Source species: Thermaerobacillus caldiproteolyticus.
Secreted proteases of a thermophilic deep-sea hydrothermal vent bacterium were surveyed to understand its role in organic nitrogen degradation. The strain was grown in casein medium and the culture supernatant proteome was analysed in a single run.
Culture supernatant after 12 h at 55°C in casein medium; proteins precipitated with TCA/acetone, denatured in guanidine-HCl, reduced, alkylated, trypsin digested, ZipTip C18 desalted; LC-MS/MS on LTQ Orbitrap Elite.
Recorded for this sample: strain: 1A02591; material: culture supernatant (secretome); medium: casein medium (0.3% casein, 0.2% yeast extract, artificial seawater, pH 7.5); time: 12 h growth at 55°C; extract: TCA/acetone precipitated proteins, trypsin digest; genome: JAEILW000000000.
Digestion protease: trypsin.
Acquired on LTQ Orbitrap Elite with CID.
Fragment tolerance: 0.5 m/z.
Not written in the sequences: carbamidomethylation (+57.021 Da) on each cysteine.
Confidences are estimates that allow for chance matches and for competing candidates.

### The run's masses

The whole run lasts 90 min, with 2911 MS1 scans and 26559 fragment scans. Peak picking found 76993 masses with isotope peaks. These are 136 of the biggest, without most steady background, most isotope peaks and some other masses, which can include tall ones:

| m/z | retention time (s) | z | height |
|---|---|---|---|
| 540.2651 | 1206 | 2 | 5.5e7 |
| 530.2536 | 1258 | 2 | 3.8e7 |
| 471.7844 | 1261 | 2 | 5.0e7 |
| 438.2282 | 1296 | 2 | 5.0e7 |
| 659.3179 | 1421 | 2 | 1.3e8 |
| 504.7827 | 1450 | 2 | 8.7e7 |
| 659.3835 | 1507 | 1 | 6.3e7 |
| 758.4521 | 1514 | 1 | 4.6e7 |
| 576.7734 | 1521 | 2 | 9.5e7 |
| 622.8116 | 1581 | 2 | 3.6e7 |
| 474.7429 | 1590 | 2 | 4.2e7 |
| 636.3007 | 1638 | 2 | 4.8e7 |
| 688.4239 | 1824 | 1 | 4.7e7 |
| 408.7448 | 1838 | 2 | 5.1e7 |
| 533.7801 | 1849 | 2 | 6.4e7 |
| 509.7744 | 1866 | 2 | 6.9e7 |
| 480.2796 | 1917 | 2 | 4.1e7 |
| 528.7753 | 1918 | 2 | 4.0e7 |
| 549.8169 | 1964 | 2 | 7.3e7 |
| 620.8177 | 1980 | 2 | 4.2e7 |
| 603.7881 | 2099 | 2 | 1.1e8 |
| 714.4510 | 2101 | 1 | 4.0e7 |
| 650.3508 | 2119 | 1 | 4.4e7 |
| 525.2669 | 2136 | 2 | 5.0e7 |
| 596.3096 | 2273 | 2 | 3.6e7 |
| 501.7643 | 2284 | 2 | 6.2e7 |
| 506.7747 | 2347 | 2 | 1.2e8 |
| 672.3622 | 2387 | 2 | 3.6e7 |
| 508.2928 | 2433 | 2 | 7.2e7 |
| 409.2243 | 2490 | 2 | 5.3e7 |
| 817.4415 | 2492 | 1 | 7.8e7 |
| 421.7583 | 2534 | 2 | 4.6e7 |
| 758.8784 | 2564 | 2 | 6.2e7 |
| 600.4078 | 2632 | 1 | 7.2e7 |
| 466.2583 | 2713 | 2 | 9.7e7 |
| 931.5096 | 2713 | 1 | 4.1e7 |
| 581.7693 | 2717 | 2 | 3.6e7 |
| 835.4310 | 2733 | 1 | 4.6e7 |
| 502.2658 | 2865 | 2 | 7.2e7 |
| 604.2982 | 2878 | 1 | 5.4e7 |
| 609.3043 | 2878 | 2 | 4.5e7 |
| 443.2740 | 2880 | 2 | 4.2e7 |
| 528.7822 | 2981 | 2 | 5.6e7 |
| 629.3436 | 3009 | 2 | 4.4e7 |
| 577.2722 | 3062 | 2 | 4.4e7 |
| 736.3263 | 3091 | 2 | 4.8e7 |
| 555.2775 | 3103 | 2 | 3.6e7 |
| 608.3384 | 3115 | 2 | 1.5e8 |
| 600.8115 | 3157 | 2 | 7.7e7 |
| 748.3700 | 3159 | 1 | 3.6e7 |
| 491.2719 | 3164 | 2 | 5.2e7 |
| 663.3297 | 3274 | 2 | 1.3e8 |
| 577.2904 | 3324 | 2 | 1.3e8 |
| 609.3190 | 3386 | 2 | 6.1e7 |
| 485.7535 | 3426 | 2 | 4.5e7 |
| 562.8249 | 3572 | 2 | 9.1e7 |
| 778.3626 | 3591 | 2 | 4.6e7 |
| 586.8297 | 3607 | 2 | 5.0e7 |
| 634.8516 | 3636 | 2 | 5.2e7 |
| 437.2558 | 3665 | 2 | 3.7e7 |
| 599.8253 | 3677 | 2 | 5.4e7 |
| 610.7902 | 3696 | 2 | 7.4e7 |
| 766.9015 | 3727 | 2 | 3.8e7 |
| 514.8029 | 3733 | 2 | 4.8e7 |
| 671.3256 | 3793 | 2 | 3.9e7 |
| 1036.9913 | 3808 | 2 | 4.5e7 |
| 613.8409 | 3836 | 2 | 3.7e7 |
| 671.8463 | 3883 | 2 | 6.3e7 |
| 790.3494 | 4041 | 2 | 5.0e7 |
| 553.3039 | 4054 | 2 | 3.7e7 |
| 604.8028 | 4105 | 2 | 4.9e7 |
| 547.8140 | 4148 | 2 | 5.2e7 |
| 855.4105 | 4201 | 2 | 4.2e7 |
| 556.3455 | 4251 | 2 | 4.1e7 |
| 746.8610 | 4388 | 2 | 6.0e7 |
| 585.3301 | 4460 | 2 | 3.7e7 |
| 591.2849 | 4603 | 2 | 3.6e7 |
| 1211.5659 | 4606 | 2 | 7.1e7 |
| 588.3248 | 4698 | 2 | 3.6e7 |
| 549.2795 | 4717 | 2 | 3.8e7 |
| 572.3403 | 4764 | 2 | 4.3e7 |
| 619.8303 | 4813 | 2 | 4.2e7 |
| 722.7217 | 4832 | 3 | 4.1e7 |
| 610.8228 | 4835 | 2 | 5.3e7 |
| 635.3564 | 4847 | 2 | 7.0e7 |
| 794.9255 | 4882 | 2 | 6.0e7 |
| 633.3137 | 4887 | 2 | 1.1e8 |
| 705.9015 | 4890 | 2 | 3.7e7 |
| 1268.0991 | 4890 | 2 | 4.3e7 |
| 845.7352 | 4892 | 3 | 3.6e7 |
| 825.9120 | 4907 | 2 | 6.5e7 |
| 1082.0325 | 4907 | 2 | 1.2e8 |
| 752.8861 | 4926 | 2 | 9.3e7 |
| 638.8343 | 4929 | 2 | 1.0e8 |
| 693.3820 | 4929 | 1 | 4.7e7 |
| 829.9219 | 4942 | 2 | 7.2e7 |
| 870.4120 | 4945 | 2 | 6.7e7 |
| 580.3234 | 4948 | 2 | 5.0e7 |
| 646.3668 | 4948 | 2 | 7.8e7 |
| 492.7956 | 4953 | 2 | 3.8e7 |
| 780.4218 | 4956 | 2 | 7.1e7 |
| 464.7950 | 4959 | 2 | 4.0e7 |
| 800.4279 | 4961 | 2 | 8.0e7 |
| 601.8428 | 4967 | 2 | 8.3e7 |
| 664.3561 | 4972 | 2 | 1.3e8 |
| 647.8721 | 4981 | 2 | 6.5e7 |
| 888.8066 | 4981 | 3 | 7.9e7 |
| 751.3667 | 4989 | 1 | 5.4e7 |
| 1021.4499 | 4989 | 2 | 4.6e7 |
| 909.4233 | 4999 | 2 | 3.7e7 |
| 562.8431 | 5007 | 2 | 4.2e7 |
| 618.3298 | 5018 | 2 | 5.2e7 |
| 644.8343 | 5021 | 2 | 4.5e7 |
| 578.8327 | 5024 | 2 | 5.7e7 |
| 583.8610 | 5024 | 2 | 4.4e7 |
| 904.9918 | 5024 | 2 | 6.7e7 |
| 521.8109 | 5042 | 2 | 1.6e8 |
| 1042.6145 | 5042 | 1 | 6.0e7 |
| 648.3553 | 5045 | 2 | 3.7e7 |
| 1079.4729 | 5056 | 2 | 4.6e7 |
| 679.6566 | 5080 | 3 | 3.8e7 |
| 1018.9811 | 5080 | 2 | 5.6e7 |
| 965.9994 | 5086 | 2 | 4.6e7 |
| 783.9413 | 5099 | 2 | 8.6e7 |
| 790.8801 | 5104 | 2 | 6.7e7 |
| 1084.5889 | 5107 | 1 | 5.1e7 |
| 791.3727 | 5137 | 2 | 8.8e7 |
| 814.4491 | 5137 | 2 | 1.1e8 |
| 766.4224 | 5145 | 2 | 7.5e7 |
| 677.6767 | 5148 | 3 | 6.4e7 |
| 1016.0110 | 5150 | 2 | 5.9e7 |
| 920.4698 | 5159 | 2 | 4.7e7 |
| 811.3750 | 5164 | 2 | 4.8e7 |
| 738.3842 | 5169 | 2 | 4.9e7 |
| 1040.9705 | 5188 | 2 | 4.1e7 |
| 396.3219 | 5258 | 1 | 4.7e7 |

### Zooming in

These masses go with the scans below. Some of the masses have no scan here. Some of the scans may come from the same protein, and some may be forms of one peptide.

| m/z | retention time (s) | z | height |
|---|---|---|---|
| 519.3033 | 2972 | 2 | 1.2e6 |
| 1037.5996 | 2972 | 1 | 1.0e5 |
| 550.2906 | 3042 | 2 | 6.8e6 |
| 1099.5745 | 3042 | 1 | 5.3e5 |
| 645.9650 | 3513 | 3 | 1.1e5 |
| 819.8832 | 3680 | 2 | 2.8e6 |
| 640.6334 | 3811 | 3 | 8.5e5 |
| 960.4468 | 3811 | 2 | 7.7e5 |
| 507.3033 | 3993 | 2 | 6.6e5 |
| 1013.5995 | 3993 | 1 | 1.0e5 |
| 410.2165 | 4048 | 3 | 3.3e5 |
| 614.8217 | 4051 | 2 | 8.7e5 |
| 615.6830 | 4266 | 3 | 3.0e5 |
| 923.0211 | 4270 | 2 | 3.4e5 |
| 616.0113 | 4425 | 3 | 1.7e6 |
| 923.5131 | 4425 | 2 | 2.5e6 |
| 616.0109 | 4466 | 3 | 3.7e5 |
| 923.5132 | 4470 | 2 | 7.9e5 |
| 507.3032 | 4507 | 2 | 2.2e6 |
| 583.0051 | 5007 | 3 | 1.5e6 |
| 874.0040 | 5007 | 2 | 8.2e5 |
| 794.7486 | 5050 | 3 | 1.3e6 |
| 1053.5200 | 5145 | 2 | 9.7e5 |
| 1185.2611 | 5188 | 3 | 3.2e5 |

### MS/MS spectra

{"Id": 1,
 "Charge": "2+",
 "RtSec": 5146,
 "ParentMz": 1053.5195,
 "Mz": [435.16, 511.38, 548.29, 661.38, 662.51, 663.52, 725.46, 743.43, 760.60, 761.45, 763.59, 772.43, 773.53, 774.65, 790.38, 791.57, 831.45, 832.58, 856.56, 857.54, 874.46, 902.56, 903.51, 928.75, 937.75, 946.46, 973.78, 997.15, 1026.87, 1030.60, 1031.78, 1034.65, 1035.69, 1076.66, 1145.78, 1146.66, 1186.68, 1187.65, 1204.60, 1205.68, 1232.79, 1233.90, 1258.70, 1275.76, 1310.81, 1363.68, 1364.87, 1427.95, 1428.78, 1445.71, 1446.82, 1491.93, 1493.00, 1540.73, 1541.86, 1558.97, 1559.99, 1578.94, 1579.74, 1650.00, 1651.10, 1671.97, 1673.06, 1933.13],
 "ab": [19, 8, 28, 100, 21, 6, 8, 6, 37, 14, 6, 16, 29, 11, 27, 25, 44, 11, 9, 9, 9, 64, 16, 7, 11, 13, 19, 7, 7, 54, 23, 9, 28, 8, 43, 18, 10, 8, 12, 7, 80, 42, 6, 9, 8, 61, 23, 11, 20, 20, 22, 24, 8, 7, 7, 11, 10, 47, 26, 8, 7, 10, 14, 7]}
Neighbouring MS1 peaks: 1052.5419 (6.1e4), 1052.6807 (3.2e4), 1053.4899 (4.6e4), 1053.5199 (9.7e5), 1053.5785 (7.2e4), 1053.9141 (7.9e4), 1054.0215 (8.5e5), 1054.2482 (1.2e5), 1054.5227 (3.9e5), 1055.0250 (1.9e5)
Call: ITAGNASQMSDGAAAVLLMER
Conf.: high, 99%
Other contenders: nothing close
Peaks accounted for:
435.16: y3+ +MER
548.29: y4+ +L
661.38: y5+ +L
760.60: y6+ +V
831.45: y7+ +A
902.56: y8+ +A
973.78: y9+ +A
1030.60: y10+ +G
1145.78: y11+ +D
1232.79: y12+ +S
1363.68: y13+ +M
1491.93: y14+ +Q
1578.94: y15+ +S
790.38: y15++
1650.00: y16+ +A
946.46: y19++ +AGN
997.15: y20++ +T
874.46: b9+
1076.66: b11+ +SD
1204.60: b13+ +GA
1275.76: b14+ +A
1445.71: b16+ +AV
1558.97: b17+ +L
1671.97: b18+ +L
511.38: b6-NH3+
725.46: b8-H2O+
856.56: b9-H2O+
1186.68: b13-H2O+
1258.70: b14-NH3+
1428.78: b16-NH3+
1540.73: b17-H2O+
662.51: y5+ 13C
761.45: y6+ 13C
832.58: y7+ 13C
903.51: y8+ 13C
1031.78: y10+ 13C
1146.66: y11+ 13C
1205.68: b13+ 13C
1233.90: y12+ 13C
1364.87: y13+ 13C
1446.82: b16+ 13C
1493.00: y14+ 13C
1559.99: b17+ 13C
1579.74: y15+ 13C
1651.10: y16+ 13C

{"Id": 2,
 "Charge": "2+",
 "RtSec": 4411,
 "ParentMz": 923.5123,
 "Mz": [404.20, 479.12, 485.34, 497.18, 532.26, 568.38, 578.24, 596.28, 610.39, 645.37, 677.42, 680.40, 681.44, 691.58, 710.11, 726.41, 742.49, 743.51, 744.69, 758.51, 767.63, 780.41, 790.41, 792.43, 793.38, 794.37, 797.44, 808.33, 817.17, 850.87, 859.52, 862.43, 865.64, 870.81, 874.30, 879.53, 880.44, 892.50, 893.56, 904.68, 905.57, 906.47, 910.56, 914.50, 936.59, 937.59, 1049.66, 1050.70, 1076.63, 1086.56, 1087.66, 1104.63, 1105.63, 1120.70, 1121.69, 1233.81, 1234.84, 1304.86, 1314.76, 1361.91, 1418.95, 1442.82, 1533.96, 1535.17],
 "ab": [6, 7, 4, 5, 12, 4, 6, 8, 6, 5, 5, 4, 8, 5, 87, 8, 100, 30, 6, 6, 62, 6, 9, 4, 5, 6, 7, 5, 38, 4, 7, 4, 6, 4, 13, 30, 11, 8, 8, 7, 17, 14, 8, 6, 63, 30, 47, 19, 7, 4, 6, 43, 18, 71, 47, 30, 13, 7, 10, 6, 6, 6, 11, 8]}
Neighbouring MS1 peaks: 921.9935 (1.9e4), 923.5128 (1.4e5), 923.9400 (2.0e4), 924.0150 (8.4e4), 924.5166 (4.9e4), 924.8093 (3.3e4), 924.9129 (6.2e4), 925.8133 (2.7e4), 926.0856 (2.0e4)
Call: VNVN(deam)GGAIALGHPLGATGVK
Conf.: high, 98%
Other contenders: nothing close
Peaks accounted for:
404.20: y4+
532.26: y6+ +GA
645.37: y7+ +L
742.49: y8+ +P
879.53: y9+ +H
936.59: y10+ +G
1049.66: y11+ +L
1120.70: y12+ +A
1233.81: y13+ +I
1304.86: y14+ +A
1361.91: y15+ +G
681.44: y15++
1418.95: y16+ +G
710.11: y16++
1533.96: y17+ +N(deam)
767.63: y17++
817.17: y18++ +V
874.30: y19++ +N
485.34: b5+
726.41: b8+ +GAI
797.44: b9+ +A
910.56: b10+ +L
1104.63: b12+ +GH
1314.76: b14+ +PL
1442.82: b16+ +GA
862.43: y9-NH3+
758.51: y17-H2O++
596.28: b7-NH3+
780.41: b9-NH3+
892.50: b10-H2O+
1086.56: b12-H2O+
1087.66: b12-NH3+
1076.63: a12+
914.50: parent-H2O++
743.51: y8+ 13C
880.44: y9+ 13C
937.59: y10+ 13C
1050.70: y11+ 13C
1105.63: b12+ 13C
1121.69: y12+ 13C
1234.84: y13+ 13C

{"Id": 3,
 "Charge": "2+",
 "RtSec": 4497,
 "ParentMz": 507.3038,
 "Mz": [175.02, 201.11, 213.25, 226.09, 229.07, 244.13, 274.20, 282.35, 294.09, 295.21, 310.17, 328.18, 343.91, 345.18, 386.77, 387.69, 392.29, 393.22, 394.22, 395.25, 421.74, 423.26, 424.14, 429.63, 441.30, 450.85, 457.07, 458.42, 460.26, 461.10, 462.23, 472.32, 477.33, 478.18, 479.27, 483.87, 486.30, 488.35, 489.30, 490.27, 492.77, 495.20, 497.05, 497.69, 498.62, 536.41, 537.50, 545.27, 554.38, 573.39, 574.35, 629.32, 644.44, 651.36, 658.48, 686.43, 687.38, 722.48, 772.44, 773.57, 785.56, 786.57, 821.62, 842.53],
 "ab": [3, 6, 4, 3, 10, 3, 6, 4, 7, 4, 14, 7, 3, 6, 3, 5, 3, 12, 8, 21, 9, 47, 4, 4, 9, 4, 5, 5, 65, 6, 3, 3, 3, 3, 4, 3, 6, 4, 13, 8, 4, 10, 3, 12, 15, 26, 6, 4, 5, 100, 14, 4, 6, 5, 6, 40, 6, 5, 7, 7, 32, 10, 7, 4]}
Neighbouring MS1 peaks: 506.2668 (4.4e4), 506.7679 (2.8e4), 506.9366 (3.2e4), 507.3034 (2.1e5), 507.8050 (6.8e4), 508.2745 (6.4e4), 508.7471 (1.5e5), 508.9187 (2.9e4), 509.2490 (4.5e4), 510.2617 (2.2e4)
Call: EVVIVEAVR
Conf.: high, 99%
Other contenders: nothing close
Peaks accounted for:
274.20: y2+ +VR
345.18: y3+ +A
573.39: y5+ +VE
686.43: y6+ +I
785.56: y7+ +V
393.22: y7++
229.07: b2+ +EV
441.30: b4+ +VI
310.17: b3-H2O+
423.26: b4-H2O+
651.36: b6-H2O+
722.48: b7-H2O+
201.11: a2+
498.62: parent-H2O++
424.14: b4-H2O+ 13C
574.35: y5+ 13C
687.38: y6+ 13C
786.57: y7+ 13C

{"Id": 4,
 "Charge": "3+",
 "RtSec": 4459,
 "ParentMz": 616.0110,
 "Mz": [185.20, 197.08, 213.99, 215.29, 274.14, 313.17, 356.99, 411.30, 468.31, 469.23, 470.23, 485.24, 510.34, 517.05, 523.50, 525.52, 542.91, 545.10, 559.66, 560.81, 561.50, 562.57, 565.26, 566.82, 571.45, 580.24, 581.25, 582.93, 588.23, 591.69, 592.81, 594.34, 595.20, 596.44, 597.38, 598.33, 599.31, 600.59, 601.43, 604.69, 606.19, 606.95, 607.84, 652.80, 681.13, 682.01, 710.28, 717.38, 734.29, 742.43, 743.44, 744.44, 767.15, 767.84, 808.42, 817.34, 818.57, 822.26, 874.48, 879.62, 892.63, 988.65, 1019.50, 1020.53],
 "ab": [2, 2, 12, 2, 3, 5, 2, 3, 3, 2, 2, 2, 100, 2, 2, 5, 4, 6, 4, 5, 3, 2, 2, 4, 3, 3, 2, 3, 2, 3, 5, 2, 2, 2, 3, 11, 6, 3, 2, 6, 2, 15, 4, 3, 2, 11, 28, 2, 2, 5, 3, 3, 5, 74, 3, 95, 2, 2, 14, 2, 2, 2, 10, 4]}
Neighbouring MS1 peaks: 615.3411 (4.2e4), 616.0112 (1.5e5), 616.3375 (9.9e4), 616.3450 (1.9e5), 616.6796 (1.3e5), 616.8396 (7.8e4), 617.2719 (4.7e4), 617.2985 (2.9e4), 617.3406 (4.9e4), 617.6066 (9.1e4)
The same neutral mass as scan 2, at another charge. The peaks in common include scan 2's b5+, y8+, y9+, y16++, y17++ and y18++.
Call: VNVN(deam)GGAIALGHPLGATGVK
Conf.: fairly high, 90%
Other contenders: nothing close
Peaks accounted for:
742.43: y8+
879.62: y9+ +H
525.52: y11++ +LG
560.81: y12++ +A
710.28: y16++
767.84: y17++ +N(deam)
817.34: y18++ +V
213.99: b2+ +VN
313.17: b3+ +V
485.24: b5+ +N(deam)G
197.08: b2-NH3+
743.44: y8+ 13C

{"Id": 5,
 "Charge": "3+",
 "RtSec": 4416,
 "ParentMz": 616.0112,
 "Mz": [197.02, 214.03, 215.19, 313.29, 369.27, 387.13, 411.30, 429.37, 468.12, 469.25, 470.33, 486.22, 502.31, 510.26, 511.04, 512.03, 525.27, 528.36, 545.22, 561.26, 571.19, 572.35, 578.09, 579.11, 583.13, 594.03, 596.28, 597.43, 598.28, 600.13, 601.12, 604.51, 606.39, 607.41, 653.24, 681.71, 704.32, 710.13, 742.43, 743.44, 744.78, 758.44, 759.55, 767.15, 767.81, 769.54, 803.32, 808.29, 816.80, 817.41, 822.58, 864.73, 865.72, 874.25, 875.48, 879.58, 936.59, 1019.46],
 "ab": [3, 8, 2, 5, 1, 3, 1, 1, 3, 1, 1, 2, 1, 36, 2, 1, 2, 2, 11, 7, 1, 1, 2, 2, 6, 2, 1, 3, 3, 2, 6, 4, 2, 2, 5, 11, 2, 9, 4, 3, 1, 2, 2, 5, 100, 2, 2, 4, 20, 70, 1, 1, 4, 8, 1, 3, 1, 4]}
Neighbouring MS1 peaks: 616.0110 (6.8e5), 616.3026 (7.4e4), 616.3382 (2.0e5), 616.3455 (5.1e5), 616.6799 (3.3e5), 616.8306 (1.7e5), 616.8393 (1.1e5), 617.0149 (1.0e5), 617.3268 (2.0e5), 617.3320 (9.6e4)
Same precursor as scan 4. The peaks in common include scan 4's b2+, b3+, y8+, y9+, y16++, y17++ and y18++.
Call: VNVN(deam)GGAIALGHPLGATGVK
Conf.: fairly high, 85%
Other contenders: something unlisted - very low, 15%
Peaks accounted for:
742.43: y8+
879.58: y9+ +H
653.24: y14++
681.71: y15++ +G
710.13: y16++ +G
767.81: y17++ +N(deam)
817.41: y18++ +V
545.22: y18+++
874.25: y19++ +N
583.13: y19+++
214.03: b2+ +VN
313.29: b3+ +V
758.44: y17-H2O++
197.02: b2-NH3+

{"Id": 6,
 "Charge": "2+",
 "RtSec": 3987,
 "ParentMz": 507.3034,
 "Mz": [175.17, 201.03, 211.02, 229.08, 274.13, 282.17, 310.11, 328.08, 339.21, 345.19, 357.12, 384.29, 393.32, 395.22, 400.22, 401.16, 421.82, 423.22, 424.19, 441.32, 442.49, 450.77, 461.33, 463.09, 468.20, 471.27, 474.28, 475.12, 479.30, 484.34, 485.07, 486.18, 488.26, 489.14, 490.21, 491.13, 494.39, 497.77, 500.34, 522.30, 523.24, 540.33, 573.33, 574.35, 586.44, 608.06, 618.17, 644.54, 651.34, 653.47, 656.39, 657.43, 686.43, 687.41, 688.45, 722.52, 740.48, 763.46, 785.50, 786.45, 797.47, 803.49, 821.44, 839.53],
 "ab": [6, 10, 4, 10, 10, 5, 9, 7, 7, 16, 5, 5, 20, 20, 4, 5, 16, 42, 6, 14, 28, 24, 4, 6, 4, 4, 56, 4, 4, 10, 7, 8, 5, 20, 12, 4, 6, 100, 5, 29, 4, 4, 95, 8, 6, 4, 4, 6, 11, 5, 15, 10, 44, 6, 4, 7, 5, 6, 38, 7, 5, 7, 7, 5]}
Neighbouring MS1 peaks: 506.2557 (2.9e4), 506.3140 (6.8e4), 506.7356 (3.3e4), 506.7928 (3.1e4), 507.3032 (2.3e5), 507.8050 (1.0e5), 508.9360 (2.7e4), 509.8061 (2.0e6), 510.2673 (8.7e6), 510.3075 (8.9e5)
The same precursor as scan 3, but 9 min earlier. Recurring here: scan 3's b2+, b4+, y2+, y3+, y5+, y6+, y7+ and y7++.
Call: EVVIVEAVR
Conf.: high, 99%
Other contenders: nothing close
Peaks accounted for:
175.17: y1+ +R
274.13: y2+ +V
345.19: y3+ +A
474.28: y4+ +E
573.33: y5+ +V
686.43: y6+ +I
785.50: y7+ +V
393.32: y7++
229.08: b2+ +EV
441.32: b4+ +VI
540.33: b5+ +V
740.48: b7+ +EA
839.53: b8+ +V
211.02: b2-H2O+
310.11: b3-H2O+
423.22: b4-H2O+
522.30: b5-H2O+
651.34: b6-H2O+
821.44: b8-H2O+
201.03: a2+
424.19: b4-H2O+ 13C
475.12: y4+ 13C
523.24: b5-H2O+ 13C
574.35: y5+ 13C
687.41: y6+ 13C
786.45: y7+ 13C

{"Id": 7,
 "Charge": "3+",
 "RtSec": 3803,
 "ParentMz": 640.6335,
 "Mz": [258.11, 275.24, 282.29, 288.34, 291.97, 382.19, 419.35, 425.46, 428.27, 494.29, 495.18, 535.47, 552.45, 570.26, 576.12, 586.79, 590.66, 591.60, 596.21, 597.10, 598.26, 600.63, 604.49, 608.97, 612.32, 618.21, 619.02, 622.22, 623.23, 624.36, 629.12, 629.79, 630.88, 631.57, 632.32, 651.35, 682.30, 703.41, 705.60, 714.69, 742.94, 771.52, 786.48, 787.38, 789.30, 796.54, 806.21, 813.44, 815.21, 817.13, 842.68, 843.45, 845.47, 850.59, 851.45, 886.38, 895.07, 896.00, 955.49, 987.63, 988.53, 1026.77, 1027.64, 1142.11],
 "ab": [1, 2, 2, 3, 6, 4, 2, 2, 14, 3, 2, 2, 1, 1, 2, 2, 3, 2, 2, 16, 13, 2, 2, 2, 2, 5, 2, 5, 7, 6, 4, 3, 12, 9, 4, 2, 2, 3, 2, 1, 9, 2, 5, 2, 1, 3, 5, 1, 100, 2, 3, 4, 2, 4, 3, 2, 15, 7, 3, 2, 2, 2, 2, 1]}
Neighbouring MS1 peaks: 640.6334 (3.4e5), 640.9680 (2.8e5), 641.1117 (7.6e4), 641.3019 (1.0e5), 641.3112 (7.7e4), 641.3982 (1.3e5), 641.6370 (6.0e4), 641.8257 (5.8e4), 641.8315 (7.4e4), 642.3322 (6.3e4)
Call: MCGSGQQAIHFASQEIR
Conf.: high, 99%
Other contenders: nothing close
Peaks accounted for:
288.34: y2+ +IR
703.41: y6+
850.59: y7+ +F
987.63: y8+ +H
494.29: y8++
742.94: y13++
786.48: y14++ +S
815.21: y15++ +G
895.07: y16++ +C
597.10: y16+++
291.97: b2+ +MC
428.27: y11-H2O+++ or y11-NH3+++
851.45: y7+ 13C
988.53: y8+ 13C

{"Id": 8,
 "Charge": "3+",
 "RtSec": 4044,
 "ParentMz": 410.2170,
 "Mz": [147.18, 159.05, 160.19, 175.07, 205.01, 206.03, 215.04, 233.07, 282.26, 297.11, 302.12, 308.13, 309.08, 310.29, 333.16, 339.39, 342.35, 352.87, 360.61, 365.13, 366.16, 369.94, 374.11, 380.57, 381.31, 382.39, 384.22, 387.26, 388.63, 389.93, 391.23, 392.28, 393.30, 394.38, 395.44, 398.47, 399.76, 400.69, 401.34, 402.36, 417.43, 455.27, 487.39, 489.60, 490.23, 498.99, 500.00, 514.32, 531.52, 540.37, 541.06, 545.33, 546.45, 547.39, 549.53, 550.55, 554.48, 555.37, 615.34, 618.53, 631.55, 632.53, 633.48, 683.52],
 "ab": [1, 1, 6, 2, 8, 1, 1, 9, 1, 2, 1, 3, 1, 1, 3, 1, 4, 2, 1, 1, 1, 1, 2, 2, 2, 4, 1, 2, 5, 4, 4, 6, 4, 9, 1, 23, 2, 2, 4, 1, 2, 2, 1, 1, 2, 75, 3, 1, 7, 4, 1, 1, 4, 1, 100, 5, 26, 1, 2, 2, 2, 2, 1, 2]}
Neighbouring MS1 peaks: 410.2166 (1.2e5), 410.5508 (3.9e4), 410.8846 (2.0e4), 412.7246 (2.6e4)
Call: MTSLIHELER
Conf.: high, 99%
Other contenders: nothing close
Peaks accounted for:
175.07: y1+ +R
455.27: y7++
498.99: y8++ +S
549.53: y9++ +T
233.07: b2+ +MT

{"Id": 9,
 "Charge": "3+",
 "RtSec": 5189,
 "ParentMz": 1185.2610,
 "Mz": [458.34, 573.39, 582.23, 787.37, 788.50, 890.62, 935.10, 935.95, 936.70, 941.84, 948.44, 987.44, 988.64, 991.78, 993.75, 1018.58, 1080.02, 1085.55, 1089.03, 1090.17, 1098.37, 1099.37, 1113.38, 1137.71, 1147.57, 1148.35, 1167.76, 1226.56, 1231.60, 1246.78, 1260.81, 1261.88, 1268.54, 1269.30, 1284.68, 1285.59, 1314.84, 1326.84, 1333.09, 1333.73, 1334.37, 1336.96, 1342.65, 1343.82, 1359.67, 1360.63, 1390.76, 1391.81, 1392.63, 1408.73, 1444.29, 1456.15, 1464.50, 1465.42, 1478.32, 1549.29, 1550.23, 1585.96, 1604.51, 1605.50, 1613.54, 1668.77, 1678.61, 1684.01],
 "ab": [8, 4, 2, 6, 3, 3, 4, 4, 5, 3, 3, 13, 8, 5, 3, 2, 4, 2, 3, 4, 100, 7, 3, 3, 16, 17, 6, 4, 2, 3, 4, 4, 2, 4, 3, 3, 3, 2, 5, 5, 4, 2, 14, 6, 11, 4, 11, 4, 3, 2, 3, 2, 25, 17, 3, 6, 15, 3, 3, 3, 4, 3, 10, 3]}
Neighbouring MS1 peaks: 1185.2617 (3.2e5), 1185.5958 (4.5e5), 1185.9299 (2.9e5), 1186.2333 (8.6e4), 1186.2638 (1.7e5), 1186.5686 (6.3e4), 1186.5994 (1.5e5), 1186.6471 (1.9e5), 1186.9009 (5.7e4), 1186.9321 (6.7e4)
Call: AQEQGIFDEEIVPVQGIDKDGNAITVTIDEGPR
Conf.: high, 99%
Other contenders: nothing close
Peaks accounted for:
458.34: y4+
573.39: y5+ +D
787.37: y7+ +TI
987.44: y9+ +TV
1342.65: y13+
1585.96: y15+ +KD
935.95: y18++ +GID
1098.37: y21++ +PVQ
1390.76: y26++
1464.50: y27++ +F
1018.58: b9+
1359.67: b12+ +EIV
1147.57: b10+ or y22++
788.50: y7+ 13C
988.64: y9+ 13C
1343.82: y13+ 13C
1360.63: b12+ 13C

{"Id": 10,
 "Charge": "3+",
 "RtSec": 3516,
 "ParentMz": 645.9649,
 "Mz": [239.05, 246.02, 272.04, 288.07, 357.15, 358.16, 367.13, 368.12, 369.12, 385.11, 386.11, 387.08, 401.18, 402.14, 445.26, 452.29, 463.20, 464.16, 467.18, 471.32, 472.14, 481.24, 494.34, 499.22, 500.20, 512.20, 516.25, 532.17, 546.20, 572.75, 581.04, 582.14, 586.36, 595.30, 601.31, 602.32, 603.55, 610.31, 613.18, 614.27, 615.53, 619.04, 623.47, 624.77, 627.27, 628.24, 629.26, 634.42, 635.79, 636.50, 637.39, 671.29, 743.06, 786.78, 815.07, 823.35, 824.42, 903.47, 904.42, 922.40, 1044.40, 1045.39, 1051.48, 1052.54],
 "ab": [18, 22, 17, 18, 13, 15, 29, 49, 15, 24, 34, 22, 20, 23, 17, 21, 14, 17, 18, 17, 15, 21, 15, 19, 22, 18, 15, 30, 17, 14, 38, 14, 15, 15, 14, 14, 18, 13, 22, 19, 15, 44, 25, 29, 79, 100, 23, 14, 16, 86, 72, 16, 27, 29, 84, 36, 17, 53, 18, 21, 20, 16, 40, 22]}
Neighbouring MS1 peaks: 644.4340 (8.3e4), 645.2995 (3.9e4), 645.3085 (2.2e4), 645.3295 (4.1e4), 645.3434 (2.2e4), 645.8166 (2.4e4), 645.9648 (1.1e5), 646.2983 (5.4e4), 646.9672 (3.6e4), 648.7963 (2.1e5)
Compared with scan 7, this peptide measures about 15.99 Da heavier. Recurring here: that scan's y2+, y8++, y13++, y14++ and y15++.
Call: M(ox)CGSGQQAIHFASQEIR
Conf.: fairly high, 90%
Other contenders: nothing close
Peaks accounted for:
288.07: y2+ +IR
494.34: y8++
586.36: y10++ +AI
743.06: y13++ +GQQ
786.78: y14++ +S
815.07: y15++ +G
452.29: b4+

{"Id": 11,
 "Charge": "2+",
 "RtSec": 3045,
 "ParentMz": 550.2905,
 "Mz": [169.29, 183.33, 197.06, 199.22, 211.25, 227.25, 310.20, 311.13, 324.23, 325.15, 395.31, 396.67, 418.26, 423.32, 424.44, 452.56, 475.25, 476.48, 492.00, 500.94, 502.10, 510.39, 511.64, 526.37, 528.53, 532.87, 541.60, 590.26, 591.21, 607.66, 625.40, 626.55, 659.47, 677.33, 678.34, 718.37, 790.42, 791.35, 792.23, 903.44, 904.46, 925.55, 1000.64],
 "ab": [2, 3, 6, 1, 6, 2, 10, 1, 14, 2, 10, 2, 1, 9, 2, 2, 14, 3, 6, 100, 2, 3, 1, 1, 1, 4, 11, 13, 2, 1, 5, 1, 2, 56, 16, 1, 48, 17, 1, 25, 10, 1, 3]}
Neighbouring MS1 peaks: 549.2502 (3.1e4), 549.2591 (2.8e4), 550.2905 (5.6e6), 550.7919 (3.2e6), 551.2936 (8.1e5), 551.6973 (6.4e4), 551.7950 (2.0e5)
Call: VPILSDGNER
Conf.: high, 99%
Other contenders: nothing close
Peaks accounted for:
418.26: y3+ +NER
475.25: y4+ +G
590.26: y5+ +D
677.33: y6+ +S
790.42: y7+ +L
903.44: y8+ +I
1000.64: y9+ +P
500.94: y9++
197.06: b2+ +VP
310.20: b3+ +I
423.32: b4+ +L
510.39: b5+ +S
625.40: b6+ +D
492.00: y9-H2O++
169.29: a2+
395.31: a4+
541.60: parent-H2O++
424.44: b4+ 13C
591.21: y5+ 13C
626.55: b6+ 13C
678.34: y6+ 13C
791.35: y7+ 13C
904.46: y8+ 13C

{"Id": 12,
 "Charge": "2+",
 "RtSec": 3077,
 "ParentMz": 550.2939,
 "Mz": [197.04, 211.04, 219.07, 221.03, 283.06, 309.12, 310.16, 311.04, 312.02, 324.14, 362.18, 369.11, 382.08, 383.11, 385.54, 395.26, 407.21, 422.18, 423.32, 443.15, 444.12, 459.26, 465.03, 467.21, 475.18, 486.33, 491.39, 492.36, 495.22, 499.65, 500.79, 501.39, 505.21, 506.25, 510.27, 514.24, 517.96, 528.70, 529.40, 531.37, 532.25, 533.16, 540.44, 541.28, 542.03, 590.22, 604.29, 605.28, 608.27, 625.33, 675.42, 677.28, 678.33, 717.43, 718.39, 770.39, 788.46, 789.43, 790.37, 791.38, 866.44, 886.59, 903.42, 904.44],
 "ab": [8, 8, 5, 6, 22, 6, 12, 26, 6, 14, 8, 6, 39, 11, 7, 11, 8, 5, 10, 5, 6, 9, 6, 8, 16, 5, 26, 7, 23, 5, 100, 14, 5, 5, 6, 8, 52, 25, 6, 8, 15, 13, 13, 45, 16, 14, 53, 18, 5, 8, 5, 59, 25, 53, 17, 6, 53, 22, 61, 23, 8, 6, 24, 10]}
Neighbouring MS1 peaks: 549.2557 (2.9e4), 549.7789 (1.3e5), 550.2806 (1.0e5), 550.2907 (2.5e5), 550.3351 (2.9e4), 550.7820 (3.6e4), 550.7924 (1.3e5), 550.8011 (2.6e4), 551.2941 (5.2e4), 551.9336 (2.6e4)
Same precursor as scan 11. The peaks in common include that scan's b5+, b6+, y4+, y5+, y6+, y7+, y8+ and y9++.
Call: VPILSDGNER
Conf.: fairly high, 90%
Other contenders: nothing close
Peaks accounted for:
475.18: y4+
590.22: y5+ +D
677.28: y6+ +S
790.37: y7+ +L
903.42: y8+ +I
500.79: y9++ +P
197.04: b2+ +VP
310.16: b3+ +I
423.32: b4+ +L
510.27: b5+ +S
625.33: b6+ +D
395.26: a4+
541.28: parent-H2O++
678.33: y6+ 13C
791.38: y7+ 13C
904.44: y8+ 13C

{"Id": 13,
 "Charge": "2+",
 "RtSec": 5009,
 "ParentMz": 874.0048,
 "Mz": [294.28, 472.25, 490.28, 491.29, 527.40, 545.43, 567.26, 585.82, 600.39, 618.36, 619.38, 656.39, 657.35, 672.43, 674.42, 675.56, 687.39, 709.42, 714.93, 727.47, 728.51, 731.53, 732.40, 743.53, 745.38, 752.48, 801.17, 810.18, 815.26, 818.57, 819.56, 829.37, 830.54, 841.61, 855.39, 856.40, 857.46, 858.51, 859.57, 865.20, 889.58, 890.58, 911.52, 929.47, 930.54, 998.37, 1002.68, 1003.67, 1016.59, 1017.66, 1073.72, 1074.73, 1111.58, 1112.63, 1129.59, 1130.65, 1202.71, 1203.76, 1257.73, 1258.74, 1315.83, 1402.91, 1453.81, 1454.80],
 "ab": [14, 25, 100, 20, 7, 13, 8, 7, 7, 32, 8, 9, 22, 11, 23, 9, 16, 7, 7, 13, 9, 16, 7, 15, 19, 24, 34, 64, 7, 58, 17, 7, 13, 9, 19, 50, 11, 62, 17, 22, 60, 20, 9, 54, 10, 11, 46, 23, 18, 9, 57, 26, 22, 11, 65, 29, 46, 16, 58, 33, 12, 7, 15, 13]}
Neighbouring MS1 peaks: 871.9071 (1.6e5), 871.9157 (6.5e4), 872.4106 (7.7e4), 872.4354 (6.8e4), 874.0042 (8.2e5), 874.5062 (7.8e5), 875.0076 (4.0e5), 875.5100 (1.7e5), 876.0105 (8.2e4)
Call: KDTSLEALASLKPVFK
Conf.: high, 99%
Other contenders: nothing close
Peaks accounted for:
294.28: y2+ +FK
490.28: y4+ +PV
618.36: y5+ +K
731.53: y6+ +L
818.57: y7+ +S
889.58: y8+ +A
1002.68: y9+ +L
1073.72: y10+ +A
1202.71: y11+ +E
1315.83: y12+ +L
1402.91: y13+ +S
752.48: y14++ +T
810.18: y15++ +D
545.43: b5+
674.42: b6+ +E
745.38: b7+ +A
858.51: b8+ +L
929.47: b9+ +A
1016.59: b10+ +S
1129.59: b11+ +L
1257.73: b12+ +K
1453.81: b14+ +PV
472.25: y4-H2O+
600.39: y5-H2O+
527.40: b5-H2O+
656.39: b6-H2O+
657.35: b6-NH3+
911.52: b9-H2O+
1111.58: b11-H2O+
727.47: b7-H2O+ or b14++
801.17: b15++ or y15-H2O++
865.20: parent-H2O++
491.29: y4+ 13C
619.38: y5+ 13C
675.56: b6+ 13C
732.40: y6+ 13C
819.56: y7+ 13C
859.57: b8+ 13C
890.58: y8+ 13C
930.54: b9+ 13C
1003.67: y9+ 13C
1017.66: b10+ 13C
1074.73: y10+ 13C
1130.65: b11+ 13C
1203.76: y11+ 13C
1258.74: b12+ 13C
1454.80: b14+ 13C

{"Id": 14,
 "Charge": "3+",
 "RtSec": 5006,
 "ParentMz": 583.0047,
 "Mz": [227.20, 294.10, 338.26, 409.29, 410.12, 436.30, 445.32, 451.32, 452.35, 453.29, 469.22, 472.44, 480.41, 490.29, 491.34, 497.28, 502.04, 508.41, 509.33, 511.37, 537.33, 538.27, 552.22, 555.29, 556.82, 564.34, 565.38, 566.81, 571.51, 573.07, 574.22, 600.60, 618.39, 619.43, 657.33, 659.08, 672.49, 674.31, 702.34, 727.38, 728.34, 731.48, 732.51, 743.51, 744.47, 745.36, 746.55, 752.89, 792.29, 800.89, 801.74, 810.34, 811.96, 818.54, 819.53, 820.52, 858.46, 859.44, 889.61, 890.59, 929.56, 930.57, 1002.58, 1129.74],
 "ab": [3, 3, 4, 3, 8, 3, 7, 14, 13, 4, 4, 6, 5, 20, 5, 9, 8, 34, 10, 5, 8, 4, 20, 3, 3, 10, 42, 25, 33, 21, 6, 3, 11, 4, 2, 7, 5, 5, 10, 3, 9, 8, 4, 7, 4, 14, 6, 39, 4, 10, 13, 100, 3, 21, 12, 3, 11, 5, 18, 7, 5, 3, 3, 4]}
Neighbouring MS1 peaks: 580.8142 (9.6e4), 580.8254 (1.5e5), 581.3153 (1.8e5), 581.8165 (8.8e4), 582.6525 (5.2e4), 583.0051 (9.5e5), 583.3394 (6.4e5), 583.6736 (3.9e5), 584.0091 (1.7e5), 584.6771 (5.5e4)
The same neutral mass as scan 13, in a different charge state and at about the same time. The peaks in common include that scan's y4+, y5+, y6+, y7+, y8+, y9+, y14++ and y15++.
Call: KDTSLEALASLKPVFK
Conf.: high, 99%
Other contenders: nothing close
Peaks accounted for:
294.10: y2+ +FK
490.29: y4+ +PV
618.39: y5+ +K
731.48: y6+ +L
818.54: y7+ +S
889.61: y8+ +A
445.32: y8++
1002.58: y9+ +L
537.33: y10++ +A
702.34: y13++ +SLE
752.89: y14++ +T
810.34: y15++ +D
674.31: b6+
745.36: b7+ +A
858.46: b8+ +L
929.56: b9+ +A
1129.74: b11+ +SL
565.38: b11++
436.30: y8-H2O++
227.20: b2-NH3+
657.33: b6-NH3+
728.34: b7-NH3+
800.89: b15++ or y15-H2O++
491.34: y4+ 13C
619.43: y5+ 13C
732.51: y6+ 13C
746.55: b7+ 13C
819.53: y7+ 13C
859.44: b8+ 13C
890.59: y8+ 13C
930.57: b9+ 13C

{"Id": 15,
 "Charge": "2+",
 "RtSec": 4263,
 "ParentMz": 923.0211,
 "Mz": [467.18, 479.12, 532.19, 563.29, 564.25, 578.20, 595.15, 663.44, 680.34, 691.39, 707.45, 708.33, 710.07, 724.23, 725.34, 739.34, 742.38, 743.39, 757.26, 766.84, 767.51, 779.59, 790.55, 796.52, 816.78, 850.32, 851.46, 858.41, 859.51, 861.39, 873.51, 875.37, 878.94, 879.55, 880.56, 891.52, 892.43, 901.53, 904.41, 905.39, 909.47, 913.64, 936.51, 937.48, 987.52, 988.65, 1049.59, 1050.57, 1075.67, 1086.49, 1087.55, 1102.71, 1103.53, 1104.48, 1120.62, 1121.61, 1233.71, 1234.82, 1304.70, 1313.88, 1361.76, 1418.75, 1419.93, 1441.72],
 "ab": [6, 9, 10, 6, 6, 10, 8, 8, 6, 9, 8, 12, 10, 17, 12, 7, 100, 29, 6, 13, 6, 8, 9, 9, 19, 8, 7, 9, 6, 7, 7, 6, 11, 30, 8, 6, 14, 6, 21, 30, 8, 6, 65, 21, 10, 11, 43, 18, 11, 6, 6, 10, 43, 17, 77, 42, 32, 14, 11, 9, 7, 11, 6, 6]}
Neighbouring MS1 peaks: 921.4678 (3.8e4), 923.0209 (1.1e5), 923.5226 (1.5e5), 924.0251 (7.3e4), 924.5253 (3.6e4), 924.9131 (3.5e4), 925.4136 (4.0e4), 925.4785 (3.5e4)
Relative to scan 2, this peptide measures about 0.98 Da lighter. Shared peaks include scan 2's y10+, y11+, y12+, y13+, y14+, y15+, y16+ and y16++.
Call: VNVNGGAIALGHPLGATGVK
Conf.: high, 99%
Other contenders: nothing close
Peaks accounted for:
532.19: y6+
742.38: y8+ +PL
879.55: y9+ +H
936.51: y10+ +G
1049.59: y11+ +L
1120.62: y12+ +A
1233.71: y13+ +I
1304.70: y14+ +A
1361.76: y15+ +G
1418.75: y16+ +G
710.07: y16++
766.84: y17++ +N
873.51: y19++ +NV
796.52: b9+
909.47: b10+ +L
1103.53: b12+ +GH
1441.72: b16+
861.39: y9-H2O+
467.18: b5-NH3+
595.15: b7-NH3+
707.45: b8-H2O+
708.33: b8-NH3+
891.52: b10-H2O+
892.43: b10-NH3+
1086.49: b12-NH3+
743.39: y8+ 13C
880.56: y9+ 13C
937.48: y10+ 13C
1050.57: y11+ 13C
1104.48: b12+ 13C
1121.61: y12+ 13C
1234.82: y13+ 13C
1419.93: y16+ 13C

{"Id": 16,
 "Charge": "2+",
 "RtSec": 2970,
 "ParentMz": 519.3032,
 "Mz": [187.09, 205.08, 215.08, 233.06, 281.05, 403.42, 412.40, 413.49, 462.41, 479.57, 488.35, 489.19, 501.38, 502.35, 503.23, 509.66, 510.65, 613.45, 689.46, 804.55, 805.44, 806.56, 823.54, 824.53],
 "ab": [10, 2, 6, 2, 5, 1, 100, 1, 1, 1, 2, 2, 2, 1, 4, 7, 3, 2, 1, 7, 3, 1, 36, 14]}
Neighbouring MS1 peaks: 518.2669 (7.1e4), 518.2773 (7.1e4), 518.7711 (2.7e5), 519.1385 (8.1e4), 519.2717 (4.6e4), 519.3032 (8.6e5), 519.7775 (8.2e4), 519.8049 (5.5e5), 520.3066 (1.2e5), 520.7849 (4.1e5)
Call: TIPLSLHEK
Conf.: fairly high, 90%
Other contenders: nothing close
Peaks accounted for:
613.45: y5+
823.54: y7+ +PL
412.40: y7++
215.08: b2+ +TI
187.09: a2+
824.53: y7+ 13C

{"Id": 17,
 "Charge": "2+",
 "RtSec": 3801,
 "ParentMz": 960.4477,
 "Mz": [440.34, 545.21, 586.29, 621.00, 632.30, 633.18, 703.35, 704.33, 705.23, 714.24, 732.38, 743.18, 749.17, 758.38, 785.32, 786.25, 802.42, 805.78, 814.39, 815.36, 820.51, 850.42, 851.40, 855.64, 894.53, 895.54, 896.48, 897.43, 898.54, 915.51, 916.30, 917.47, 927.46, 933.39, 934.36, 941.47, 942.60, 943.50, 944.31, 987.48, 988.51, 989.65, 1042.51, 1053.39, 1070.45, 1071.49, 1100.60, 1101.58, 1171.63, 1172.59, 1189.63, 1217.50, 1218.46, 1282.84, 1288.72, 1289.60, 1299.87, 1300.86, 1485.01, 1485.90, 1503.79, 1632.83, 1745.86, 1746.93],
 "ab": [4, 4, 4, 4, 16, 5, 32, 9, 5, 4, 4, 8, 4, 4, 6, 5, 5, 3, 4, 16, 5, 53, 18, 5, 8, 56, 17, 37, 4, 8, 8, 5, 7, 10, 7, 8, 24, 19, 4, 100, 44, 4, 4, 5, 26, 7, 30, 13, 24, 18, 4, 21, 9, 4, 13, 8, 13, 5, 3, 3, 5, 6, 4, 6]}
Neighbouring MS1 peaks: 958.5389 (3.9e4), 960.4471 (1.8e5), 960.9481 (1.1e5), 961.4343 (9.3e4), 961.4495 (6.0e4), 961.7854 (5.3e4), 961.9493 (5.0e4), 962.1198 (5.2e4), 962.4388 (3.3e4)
Same neutral mass as scan 7, in a different charge state and at about the same time. Recurring here: that scan's y6+, y7+, y8+, y13++ and y15++.
Call: MCGSGQQAIHFASQEIR
Conf.: high, 99%
Other contenders: nothing close
Peaks accounted for:
545.21: y4+
632.30: y5+ +S
703.35: y6+ +A
850.42: y7+ +F
987.48: y8+ +H
1100.60: y9+ +I
1171.63: y10+ +A
586.29: y10++
1299.87: y11+ +Q
743.18: y13++ +GQ
815.36: y15++ +GS
749.17: b7+
933.39: b9+ +AI
1070.45: b10+ +H
1217.50: b11+ +F
1288.72: b12+ +A
1503.79: b14+ +SQ
1632.83: b15+ +E
1745.86: b16+ +I
732.38: b7-NH3+
802.42: b8-H2O+
915.51: b9-H2O+
916.30: b9-NH3+
1053.39: b10-NH3+
1042.51: a10+
633.18: y5+ 13C
704.33: y6+ 13C
851.40: y7+ 13C
917.47: b9-NH3+ 13C
934.36: b9+ 13C
988.51: y8+ 13C
1071.49: b10+ 13C
1101.58: y9+ 13C
1172.59: y10+ 13C
1218.46: b11+ 13C
1289.60: b12+ 13C
1300.86: y11+ 13C
1746.93: b16+ 13C

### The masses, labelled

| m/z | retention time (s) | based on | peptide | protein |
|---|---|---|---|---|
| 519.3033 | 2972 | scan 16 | TIPLSLHEK | Acetyl-CoA C-acetyltransferase (A0A7V9Z9J3) |
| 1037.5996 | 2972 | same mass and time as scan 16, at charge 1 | TIPLSLHEK | Acetyl-CoA C-acetyltransferase (A0A7V9Z9J3) |
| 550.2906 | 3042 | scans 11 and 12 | VPILSDGNER | Acetyl-CoA C-acetyltransferase (A0A7V9Z9J3) |
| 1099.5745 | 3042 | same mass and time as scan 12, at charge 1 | VPILSDGNER | Acetyl-CoA C-acetyltransferase (A0A7V9Z9J3) |
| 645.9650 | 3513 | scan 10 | M(ox)CGSGQQAIHFASQEIR | Acetyl-CoA C-acetyltransferase (A0A7V9Z9J3) |
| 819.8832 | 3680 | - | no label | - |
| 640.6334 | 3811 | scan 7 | MCGSGQQAIHFASQEIR | Acetyl-CoA C-acetyltransferase (A0A7V9Z9J3) |
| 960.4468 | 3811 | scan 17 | MCGSGQQAIHFASQEIR | Acetyl-CoA C-acetyltransferase (A0A7V9Z9J3) |
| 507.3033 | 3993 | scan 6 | EVVIVEAVR | Acetyl-CoA C-acetyltransferase (A0A7V9Z9J3) |
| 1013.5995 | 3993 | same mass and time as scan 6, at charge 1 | EVVIVEAVR | Acetyl-CoA C-acetyltransferase (A0A7V9Z9J3) |
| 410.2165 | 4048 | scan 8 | MTSLIHELER | Acetyl-CoA C-acetyltransferase (A0A7V9Z9J3) |
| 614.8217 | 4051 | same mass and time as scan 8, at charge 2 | MTSLIHELER | Acetyl-CoA C-acetyltransferase (A0A7V9Z9J3) |
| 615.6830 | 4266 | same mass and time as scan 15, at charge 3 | VNVNGGAIALGHPLGATGVK | Acetyl-CoA C-acetyltransferase (A0A7V9Z9J3) |
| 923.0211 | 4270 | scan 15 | VNVNGGAIALGHPLGATGVK | Acetyl-CoA C-acetyltransferase (A0A7V9Z9J3) |
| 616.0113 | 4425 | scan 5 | VNVN(deam)GGAIALGHPLGATGVK | Acetyl-CoA C-acetyltransferase (A0A7V9Z9J3) |
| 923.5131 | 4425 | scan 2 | VNVN(deam)GGAIALGHPLGATGVK | Acetyl-CoA C-acetyltransferase (A0A7V9Z9J3) |
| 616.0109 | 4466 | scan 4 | VNVN(deam)GGAIALGHPLGATGVK | Acetyl-CoA C-acetyltransferase (A0A7V9Z9J3) |
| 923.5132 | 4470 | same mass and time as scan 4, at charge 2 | VNVN(deam)GGAIALGHPLGATGVK | Acetyl-CoA C-acetyltransferase (A0A7V9Z9J3) |
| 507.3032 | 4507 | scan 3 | EVVIVEAVR | Acetyl-CoA C-acetyltransferase (A0A7V9Z9J3) |
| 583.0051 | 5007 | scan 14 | KDTSLEALASLKPVFK | Acetyl-CoA C-acetyltransferase (A0A7V9Z9J3) |
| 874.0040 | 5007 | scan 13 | KDTSLEALASLKPVFK | Acetyl-CoA C-acetyltransferase (A0A7V9Z9J3) |
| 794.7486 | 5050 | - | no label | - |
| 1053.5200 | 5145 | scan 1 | ITAGNASQMSDGAAAVLLMER | Acetyl-CoA C-acetyltransferase (A0A7V9Z9J3) |
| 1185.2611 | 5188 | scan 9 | AQEQGIFDEEIVPVQGIDKDGNAITVTIDEGPR | Acetyl-CoA C-acetyltransferase (A0A7V9Z9J3) |

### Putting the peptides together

- Scans 1, 2, 3, 4, 5, 6, 7, 8, 9, 10, 11, 12, 13, 14, 15, 16 and 17: 9 peptides of Acetyl-CoA C-acetyltransferase (HNR31_003268, A0A7V9Z9J3, Thermaerobacillus caldiproteolyticus). These scans cover residues 3-11, 88-104, 122-140, 178-226, 231-251, 327-346 and 348-357 of its 385 residues.